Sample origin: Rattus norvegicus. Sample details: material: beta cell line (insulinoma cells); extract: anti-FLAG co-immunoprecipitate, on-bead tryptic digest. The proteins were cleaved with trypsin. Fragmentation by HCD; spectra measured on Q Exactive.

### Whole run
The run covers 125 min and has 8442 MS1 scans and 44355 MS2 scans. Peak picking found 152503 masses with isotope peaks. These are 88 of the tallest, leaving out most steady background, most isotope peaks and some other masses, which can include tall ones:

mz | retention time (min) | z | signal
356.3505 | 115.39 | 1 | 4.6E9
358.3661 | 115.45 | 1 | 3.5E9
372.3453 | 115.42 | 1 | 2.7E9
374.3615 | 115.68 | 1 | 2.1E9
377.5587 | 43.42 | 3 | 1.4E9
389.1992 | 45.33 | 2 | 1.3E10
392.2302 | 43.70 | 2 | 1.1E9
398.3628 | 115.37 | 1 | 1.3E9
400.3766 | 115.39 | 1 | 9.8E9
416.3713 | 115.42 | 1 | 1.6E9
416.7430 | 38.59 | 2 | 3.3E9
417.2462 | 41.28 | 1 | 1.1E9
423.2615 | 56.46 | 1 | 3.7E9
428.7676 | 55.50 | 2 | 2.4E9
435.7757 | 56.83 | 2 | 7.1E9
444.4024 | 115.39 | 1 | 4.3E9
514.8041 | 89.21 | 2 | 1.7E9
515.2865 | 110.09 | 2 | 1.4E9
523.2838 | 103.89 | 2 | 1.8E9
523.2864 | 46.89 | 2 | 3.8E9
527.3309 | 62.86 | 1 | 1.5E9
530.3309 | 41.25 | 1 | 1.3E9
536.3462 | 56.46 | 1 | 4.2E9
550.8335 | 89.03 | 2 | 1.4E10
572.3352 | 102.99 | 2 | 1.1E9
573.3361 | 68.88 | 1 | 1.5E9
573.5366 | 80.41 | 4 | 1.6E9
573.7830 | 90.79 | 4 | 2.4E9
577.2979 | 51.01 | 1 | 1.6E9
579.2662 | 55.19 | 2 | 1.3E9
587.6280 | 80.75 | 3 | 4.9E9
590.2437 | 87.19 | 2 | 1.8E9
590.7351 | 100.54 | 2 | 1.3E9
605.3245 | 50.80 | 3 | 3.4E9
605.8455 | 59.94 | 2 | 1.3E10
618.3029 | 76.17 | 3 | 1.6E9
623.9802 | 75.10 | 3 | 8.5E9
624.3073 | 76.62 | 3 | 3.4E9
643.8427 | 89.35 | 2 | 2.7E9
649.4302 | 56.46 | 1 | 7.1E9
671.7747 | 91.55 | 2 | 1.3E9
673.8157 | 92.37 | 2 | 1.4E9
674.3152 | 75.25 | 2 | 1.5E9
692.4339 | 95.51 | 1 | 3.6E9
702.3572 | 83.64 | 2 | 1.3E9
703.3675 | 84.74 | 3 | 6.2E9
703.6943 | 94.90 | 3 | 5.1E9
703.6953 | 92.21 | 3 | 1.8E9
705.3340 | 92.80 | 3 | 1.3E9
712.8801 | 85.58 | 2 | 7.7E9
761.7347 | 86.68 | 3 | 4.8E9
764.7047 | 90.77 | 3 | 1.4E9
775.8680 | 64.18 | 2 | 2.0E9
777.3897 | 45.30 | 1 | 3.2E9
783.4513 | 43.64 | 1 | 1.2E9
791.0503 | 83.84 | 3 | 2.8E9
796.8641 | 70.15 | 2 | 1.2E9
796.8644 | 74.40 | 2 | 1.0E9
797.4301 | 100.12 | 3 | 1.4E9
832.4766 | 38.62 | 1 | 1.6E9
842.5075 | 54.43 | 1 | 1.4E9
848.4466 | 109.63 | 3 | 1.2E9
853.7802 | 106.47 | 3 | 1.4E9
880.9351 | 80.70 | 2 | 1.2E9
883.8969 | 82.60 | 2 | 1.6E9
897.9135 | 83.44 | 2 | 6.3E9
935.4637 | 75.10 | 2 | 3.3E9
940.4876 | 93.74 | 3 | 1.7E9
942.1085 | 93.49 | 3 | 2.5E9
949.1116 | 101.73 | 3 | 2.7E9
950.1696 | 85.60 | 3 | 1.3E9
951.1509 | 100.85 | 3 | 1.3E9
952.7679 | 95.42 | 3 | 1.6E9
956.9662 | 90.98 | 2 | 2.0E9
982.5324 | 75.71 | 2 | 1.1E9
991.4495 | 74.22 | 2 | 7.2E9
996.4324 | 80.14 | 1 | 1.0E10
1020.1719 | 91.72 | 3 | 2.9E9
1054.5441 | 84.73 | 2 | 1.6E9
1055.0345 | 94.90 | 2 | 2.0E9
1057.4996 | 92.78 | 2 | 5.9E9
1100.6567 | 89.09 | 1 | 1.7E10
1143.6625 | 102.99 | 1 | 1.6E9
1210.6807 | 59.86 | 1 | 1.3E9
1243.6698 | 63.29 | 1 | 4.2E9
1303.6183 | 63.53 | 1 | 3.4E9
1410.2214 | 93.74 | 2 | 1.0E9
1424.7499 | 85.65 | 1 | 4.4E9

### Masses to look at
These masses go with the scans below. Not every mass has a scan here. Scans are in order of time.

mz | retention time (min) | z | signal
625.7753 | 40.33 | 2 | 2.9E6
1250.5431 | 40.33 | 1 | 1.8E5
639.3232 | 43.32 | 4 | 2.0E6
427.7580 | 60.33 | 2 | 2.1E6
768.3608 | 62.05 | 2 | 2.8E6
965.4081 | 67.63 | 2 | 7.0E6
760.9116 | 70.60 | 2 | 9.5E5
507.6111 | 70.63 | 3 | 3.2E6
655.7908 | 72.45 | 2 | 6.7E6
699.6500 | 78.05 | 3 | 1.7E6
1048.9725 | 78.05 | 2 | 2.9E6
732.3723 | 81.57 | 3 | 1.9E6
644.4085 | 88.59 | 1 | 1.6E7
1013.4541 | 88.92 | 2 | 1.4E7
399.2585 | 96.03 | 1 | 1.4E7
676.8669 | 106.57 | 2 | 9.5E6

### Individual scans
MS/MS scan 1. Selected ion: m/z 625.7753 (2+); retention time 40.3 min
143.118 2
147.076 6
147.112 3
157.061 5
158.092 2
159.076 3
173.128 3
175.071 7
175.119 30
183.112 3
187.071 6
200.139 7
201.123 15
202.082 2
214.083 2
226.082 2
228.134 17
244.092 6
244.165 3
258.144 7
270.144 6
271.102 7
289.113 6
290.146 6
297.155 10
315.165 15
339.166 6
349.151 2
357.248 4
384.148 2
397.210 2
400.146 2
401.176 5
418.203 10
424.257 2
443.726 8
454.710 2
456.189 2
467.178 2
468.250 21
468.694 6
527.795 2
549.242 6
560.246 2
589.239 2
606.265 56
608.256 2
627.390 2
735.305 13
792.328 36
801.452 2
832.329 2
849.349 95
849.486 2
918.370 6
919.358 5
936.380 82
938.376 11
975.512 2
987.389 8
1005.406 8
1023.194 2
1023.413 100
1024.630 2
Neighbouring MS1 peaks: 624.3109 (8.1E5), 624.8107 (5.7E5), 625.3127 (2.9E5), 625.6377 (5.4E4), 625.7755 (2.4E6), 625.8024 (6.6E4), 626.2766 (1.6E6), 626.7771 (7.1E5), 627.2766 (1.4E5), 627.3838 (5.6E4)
Plausible peptides:
1. GGISSGGEGMQDR, very strong, 99%
Assigned peaks:
1023.41	y10
849.35	y8
936.38	y9
606.27	y5
792.33	y7
175.12	y1
228.13	b3
315.17	b4
201.12	int(IS)
735.31	y6
297.16	b4-H2O
418.20	y3
1005.41	y10-H2O
175.07	int(SS)
200.14	a3
258.14	int(GIS)
918.37	y9-H2O
244.09	int(QD)
290.15	y2
549.24	y4
468.69	y9^2
147.08	int(SS-CO)
187.07	int(GE)
289.11	int(SSGG)
157.06	int(SS-H2O)
401.18	y3-NH3
919.36	y9-NH3
183.11	int(IS-H2O)
173.13	int(IS-CO)
159.08	int(GE-CO)
832.33	y8-NH3
202.08	int(SGG)
158.09	y1-NH3
589.24	y5-NH3

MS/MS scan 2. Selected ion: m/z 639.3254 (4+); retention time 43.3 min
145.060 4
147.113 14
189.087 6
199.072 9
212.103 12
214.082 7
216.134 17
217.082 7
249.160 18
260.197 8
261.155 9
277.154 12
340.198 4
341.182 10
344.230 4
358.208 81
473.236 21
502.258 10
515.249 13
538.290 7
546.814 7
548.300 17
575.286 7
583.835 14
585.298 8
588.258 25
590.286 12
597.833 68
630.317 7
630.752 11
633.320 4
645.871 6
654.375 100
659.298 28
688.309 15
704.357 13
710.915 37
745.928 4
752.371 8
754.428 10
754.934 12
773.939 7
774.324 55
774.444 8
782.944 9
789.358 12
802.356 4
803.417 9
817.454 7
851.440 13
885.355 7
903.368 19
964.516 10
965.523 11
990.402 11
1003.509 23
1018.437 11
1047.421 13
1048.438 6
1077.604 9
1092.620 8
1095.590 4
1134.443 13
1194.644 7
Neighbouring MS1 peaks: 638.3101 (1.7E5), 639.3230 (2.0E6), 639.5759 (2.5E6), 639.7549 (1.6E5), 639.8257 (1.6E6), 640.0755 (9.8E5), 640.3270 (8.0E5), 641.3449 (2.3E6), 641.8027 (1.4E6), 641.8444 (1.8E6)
Plausible peptides:
1. SKKPARPNSEVLLSGSEDADDPNK, very strong, 99%
Assigned peaks:
654.38	b12^2
358.21	y3
597.83	b11^2
774.32	y7
710.92	b13^2
659.30	y6
588.26	y5
473.24	y4
903.37	y8
548.30	b10^2
216.13	b2
147.11	y1
1134.44	y11
1047.42	y10
212.10	int(PN)
754.93	b14^2+i
990.40	y9
341.18	y3-NH3
754.43	b14^2
261.16	y2
199.07	int(SE-H2O)
782.94	b15^2
774.44	b15-H2O^2+i
217.08	int(SE)
885.36	y8-H2O
1194.64	b11
773.94	b15-H2O^2
817.45	b16-H2O^2
189.09	int(SE-CO)
344.23	b3
145.06	int(SG)
340.20	y3-H2O
745.93	b14-NH3^2
1095.59	b10

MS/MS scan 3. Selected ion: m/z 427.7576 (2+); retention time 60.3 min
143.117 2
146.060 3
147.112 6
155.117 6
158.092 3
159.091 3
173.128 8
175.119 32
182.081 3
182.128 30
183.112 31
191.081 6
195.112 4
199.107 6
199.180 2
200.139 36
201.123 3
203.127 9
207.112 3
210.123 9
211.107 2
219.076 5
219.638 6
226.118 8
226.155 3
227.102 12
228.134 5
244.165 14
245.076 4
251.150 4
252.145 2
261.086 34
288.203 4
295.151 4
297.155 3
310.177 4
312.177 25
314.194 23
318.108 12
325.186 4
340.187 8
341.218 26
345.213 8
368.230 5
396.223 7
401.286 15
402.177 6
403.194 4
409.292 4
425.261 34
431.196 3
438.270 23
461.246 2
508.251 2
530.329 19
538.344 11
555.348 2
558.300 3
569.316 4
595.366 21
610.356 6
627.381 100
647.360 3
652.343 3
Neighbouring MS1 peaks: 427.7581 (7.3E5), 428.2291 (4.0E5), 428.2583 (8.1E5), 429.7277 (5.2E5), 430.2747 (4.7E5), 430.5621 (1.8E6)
Plausible peptides:
1. LNLEPLR, very weak, 25%
Assigned peaks:
627.38	y5
200.14	a2
175.12	y1
341.22	b3
314.19	y5^2
210.12	b2-H2O
340.19	int(LEP)
610.36	y5-NH3
228.13	b2
368.23	y3-NH3
288.20	y2
158.09	y1-NH3
211.11	b2-NH3

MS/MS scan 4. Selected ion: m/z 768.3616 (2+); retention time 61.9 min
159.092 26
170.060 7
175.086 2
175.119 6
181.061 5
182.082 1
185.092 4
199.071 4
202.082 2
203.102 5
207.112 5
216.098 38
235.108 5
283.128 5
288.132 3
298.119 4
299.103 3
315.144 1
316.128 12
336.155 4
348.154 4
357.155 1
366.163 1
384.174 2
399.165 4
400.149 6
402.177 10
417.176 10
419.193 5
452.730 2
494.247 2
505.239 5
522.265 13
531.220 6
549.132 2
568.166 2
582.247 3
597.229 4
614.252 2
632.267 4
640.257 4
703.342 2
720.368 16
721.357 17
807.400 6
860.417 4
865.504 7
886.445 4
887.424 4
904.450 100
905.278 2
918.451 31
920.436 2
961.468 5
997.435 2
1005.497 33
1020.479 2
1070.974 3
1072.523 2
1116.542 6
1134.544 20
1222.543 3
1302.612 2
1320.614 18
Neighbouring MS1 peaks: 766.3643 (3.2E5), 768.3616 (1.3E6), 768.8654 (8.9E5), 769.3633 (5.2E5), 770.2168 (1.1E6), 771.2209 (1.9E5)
Plausible peptides:
1. SQWETPSPTPSYR, very strong, 99%
Assigned peaks:
904.45	y8
216.10	b2
1005.50	y9
159.09	immonium W
1134.54	y10
1320.61	y11
720.37	y6
522.27	y4
316.13	int(WE)
417.18	int(WET)
402.18	b3
175.12	y1
1116.54	y10-H2O
531.22	b4
807.40	y7
505.24	y4-NH3
886.45	y8-H2O
887.42	y8-NH3
185.09	int(PS)
298.12	int(WE-H2O)
348.15	int(PSY)
632.27	b5
399.17	int(WET-H2O)
199.07	b2-NH3
288.13	int(WE-CO)
494.25	y9-H2O^2
452.73	y8^2
614.25	b5-H2O
703.34	y6-NH3
997.44	b9-NH3
1302.61	y11-H2O
315.14	int(QW)

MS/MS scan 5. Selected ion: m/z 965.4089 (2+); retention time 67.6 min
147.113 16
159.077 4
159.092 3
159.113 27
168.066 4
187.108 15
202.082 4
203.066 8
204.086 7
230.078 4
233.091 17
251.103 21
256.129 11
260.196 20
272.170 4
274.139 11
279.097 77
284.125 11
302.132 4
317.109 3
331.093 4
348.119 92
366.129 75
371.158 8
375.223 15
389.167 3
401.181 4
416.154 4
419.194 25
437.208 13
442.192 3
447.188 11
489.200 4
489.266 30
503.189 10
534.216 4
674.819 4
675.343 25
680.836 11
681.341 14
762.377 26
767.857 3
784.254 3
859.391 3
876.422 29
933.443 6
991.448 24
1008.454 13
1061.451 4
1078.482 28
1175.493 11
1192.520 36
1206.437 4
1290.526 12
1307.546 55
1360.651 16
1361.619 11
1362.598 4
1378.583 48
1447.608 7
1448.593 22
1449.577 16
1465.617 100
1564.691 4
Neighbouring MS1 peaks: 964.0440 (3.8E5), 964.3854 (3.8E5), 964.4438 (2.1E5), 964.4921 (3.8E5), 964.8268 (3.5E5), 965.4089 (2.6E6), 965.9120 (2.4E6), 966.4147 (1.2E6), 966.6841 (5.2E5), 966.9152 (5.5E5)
Plausible peptides:
1. YDSVSADNSDNSWNDIK, very strong, 99%
Assigned peaks:
1465.62	y13
348.12	b3-H2O
279.10	b2
366.13	b3
1307.55	y11
1378.58	y12
1192.52	y10
489.27	y4
876.42	y7
1078.48	y9
159.11	int(SV-CO)
762.38	y6
675.34	y5
991.45	y8
1448.59	y13-NH3
251.10	a2
260.20	y2
147.11	y1
375.22	y3
187.11	int(SV)
1290.53	y11-NH3
256.13	int(SVS-H2O)
447.19	b4-H2O
1175.49	y10-NH3
284.13	int(DSV-H2O)
274.14	int(SVS)
503.19	int(DNSW)
203.07	int(DS)
1447.61	y13-H2O
1564.69	y14
230.08	int(DN)
159.08	int(SA)
1061.45	y9-NH3
302.13	int(DSV)
416.15	int(WND)
534.22	b5-H2O
202.08	int(NS)
859.39	y7-NH3
159.09	immonium W
317.11	int(DNS)
389.17	int(DSVS)

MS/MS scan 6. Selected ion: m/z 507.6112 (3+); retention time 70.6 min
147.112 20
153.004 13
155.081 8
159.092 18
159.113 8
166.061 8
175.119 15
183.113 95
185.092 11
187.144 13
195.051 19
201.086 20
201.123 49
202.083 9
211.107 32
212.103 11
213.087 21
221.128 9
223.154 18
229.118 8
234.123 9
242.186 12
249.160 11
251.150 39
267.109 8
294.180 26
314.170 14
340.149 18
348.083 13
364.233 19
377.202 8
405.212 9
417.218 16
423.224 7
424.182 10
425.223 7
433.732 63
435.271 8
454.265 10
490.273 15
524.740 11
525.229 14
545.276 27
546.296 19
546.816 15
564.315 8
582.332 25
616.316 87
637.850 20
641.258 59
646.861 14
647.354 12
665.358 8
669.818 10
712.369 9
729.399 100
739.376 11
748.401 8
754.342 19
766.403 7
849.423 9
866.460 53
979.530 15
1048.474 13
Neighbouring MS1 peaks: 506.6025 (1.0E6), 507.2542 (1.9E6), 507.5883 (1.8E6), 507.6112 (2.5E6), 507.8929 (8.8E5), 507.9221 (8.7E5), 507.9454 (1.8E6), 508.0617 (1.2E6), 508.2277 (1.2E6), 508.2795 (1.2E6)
Plausible peptides:
1. EVEALLHLAQQNR, very strong, 99%
Assigned peaks:
729.40	y6
616.32	y5
433.73	y7^2
866.46	y7
201.12	a2
251.15	int(LH)
211.11	b2-H2O
545.28	y4
582.33	y10^2
201.09	int(EA)
637.85	y11-H2O^2
364.23	int(LLH)
223.15	int(LH-CO)
340.15	b3-H2O
417.22	y3
490.27	y8^2
175.12	y1
546.82	y9^2
979.53	y8
314.17	int(EAL)
646.86	y11^2
712.37	y6-NH3
849.42	y7-NH3
435.27	int(ALLH)
229.12	b2
425.22	y7-NH3^2

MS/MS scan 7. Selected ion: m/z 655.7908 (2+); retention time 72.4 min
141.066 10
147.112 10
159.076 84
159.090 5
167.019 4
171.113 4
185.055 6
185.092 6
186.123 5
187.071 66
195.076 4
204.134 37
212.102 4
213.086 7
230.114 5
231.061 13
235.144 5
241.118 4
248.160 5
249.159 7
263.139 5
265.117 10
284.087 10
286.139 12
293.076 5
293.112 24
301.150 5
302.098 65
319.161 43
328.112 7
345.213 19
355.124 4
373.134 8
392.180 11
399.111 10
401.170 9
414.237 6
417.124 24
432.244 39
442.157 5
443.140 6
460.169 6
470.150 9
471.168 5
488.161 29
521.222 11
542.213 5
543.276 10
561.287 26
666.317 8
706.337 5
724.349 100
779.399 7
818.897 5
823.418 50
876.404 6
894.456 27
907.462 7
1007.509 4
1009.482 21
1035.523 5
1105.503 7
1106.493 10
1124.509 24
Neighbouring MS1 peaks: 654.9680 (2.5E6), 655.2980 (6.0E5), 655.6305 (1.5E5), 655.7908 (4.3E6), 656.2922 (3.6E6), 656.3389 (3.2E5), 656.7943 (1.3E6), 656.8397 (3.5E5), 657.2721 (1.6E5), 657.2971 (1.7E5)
Plausible peptides:
1. DADDAVYELDGK, very strong, 99%
Assigned peaks:
724.35	y6
159.08	a2
187.07	b2
302.10	b3
823.42	y7
319.16	y3
432.24	y4
204.13	y2
488.16	b5
894.46	y8
561.29	y5
417.12	b4
293.11	int(YE)
1124.51	y10
1009.48	y9
231.06	int(DD)
286.14	int(DAV)
521.22	int(YELD)
392.18	int(VYE)
1106.49	y10-H2O
147.11	y1
284.09	b3-H2O
265.12	int(YE-CO)
543.28	y5-H2O
399.11	b4-H2O
470.15	b5-H2O
373.13	int(ADDA)
460.17	a5
414.24	y4-H2O
301.15	y3-H2O
706.34	y6-H2O
186.12	y2-H2O
235.14	int(VY-CO)
263.14	int(VY)
171.11	int(AV)

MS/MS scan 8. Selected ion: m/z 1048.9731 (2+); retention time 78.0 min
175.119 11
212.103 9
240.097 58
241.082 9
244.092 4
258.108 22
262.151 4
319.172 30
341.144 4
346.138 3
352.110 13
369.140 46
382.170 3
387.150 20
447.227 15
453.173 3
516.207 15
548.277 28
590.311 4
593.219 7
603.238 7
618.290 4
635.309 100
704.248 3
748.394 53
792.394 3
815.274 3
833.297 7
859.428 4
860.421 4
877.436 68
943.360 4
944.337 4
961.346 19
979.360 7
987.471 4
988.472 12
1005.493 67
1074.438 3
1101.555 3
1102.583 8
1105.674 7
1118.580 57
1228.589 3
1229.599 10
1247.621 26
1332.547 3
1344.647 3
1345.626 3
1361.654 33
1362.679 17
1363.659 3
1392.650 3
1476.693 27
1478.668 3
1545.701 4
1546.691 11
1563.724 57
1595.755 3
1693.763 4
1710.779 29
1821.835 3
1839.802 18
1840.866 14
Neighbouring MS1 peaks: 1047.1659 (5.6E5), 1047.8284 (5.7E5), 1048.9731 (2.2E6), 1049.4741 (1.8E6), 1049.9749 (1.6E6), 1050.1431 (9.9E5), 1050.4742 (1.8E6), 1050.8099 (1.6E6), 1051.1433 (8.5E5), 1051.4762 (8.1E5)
Plausible peptides:
1. EQEFSDNELQELSTQGSR, very strong, 99%
Assigned peaks:
635.31	y6
877.44	y8
1005.49	y9
240.10	b2-H2O
1563.72	y14
1118.58	y10
748.39	y7
369.14	b3-H2O
1361.65	y12
319.17	y3
1710.78	y15
548.28	y5
1476.69	y13
1247.62	y11
258.11	b2
387.15	b3
961.35	b8-H2O
516.21	b4-H2O
447.23	y4
988.47	y9-NH3
175.12	y1
1546.69	y14-NH3
1229.60	y11-H2O
241.08	b2-NH3
979.36	b8
603.24	b5-H2O
833.30	b7-NH3
1545.70	y14-H2O
859.43	y8-H2O
1693.76	y15-NH3
244.09	int(NE)
262.15	y2
1074.44	b9-H2O
1101.56	y10-NH3
1821.84	y16-H2O
1344.65	y12-NH3

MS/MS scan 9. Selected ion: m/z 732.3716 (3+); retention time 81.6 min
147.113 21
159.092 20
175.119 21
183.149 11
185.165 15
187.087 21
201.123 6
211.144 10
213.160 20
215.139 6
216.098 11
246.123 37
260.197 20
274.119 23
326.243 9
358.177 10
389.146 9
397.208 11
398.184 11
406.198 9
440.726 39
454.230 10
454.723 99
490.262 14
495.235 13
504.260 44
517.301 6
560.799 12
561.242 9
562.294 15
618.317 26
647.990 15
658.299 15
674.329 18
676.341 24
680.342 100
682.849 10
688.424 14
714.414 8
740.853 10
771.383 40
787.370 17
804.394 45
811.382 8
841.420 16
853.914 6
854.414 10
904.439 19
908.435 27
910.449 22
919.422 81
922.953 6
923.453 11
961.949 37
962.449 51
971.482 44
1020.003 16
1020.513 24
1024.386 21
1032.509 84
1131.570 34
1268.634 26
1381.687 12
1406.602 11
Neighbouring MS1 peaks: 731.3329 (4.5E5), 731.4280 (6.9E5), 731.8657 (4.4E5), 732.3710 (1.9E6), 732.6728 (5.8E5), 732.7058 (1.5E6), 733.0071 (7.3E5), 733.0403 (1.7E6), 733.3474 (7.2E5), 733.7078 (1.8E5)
Plausible peptides:
1. [+43.0058]-IPPYHYIHVLDQNSNVSR, strong, 85%
Assigned peaks:
680.34	y17^3
1032.51	y9
919.42	y8
804.39	y7
971.48	y16^2
771.38	int(PPYHYI)
1131.57	y10
1268.63	y11
676.34	y6
1020.51	y17^2+i
175.12	y1
674.33	int(PYHYI)
787.37	y7-NH3
1020.00	y17^2
841.42	y14^2
647.99	y16^3
562.29	y5
658.30	int(PPYHY)
495.24	int(PPYH)
923.45	y15^2+i
398.18	int(PYH)
358.18	int(PPY)
682.85	y12-NH3^2
561.24	int(PYHY)
811.38	int(PYHYIH)
922.95	y15^2

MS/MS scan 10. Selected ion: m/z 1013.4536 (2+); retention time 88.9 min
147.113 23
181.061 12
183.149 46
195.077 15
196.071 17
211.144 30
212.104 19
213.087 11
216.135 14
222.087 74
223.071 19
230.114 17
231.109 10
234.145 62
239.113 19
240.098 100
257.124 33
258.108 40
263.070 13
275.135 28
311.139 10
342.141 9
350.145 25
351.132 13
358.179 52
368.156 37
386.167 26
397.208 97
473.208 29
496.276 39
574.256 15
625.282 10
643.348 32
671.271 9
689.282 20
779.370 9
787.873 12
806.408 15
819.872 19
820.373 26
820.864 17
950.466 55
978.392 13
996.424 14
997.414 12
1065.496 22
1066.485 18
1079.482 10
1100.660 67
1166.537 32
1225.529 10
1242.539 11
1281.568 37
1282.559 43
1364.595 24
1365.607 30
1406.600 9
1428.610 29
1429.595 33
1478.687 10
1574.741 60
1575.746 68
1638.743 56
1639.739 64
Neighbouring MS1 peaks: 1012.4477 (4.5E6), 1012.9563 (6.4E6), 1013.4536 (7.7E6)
Plausible peptides: unknown

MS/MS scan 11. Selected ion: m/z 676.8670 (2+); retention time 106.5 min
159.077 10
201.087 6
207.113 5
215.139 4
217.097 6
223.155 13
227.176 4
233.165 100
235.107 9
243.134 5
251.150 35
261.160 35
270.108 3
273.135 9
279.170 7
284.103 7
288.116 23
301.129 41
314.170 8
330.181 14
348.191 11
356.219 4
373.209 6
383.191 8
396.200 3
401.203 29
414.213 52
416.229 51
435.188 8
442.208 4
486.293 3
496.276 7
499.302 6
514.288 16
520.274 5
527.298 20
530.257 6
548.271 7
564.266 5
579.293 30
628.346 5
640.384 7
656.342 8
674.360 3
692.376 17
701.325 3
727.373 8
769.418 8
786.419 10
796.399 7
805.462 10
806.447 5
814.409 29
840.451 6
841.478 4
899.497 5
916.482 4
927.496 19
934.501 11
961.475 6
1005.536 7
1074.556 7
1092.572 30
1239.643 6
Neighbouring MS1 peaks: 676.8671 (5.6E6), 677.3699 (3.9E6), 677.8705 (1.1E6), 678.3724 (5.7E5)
Plausible peptides:
1. IFSAEIIYHLF, very strong, 99%
Assigned peaks:
233.17	a2
414.21	int(IYH)
416.23	y3
301.13	int(YH)
251.15	int(HL)
261.16	b2
1092.57	y9
579.29	y4
401.20	int(SAEI)
288.12	int(SAE)
527.30	int(IIYH)
692.38	y5
330.18	b3-H2O
223.16	int(HL-CO)
934.50	y7
348.19	b3
159.08	int(SA)
805.46	y6
273.14	int(YH-CO)
235.11	int(FS)
435.19	int(FSAE)
314.17	int(AEI)
1005.54	y8
1074.56	b9
279.17	y2
548.27	b5
201.09	int(AE)
1239.64	y10
530.26	b5-H2O
217.10	int(FS-H2O)
207.11	int(FS-CO)
243.13	int(EI)
520.27	a5
356.22	int(EII)
227.18	int(II)
215.14	int(EI-CO)
270.11	int(SAE-H2O)

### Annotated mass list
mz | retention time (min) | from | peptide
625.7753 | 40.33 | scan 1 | GGISSGGEGMQDR
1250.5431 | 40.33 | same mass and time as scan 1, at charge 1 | GGISSGGEGMQDR
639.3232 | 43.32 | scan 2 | SKKPARPNSEVLLSGSEDADDPNK
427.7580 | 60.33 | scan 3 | LNLEPLR (only a guess)
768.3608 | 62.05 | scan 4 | SQWETPSPTPSYR
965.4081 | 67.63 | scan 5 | YDSVSADNSDNSWNDIK
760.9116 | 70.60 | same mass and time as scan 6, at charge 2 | EVEALLHLAQQNR
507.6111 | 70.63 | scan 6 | EVEALLHLAQQNR
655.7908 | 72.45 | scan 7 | DADDAVYELDGK
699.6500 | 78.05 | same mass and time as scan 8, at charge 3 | EQEFSDNELQELSTQGSR
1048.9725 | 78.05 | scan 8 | EQEFSDNELQELSTQGSR
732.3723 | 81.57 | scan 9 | [+43.0058]-IPPYHYIHVLDQNSNVSR
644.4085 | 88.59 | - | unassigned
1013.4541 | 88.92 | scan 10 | unassigned
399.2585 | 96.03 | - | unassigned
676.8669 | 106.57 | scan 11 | IFSAEIIYHLF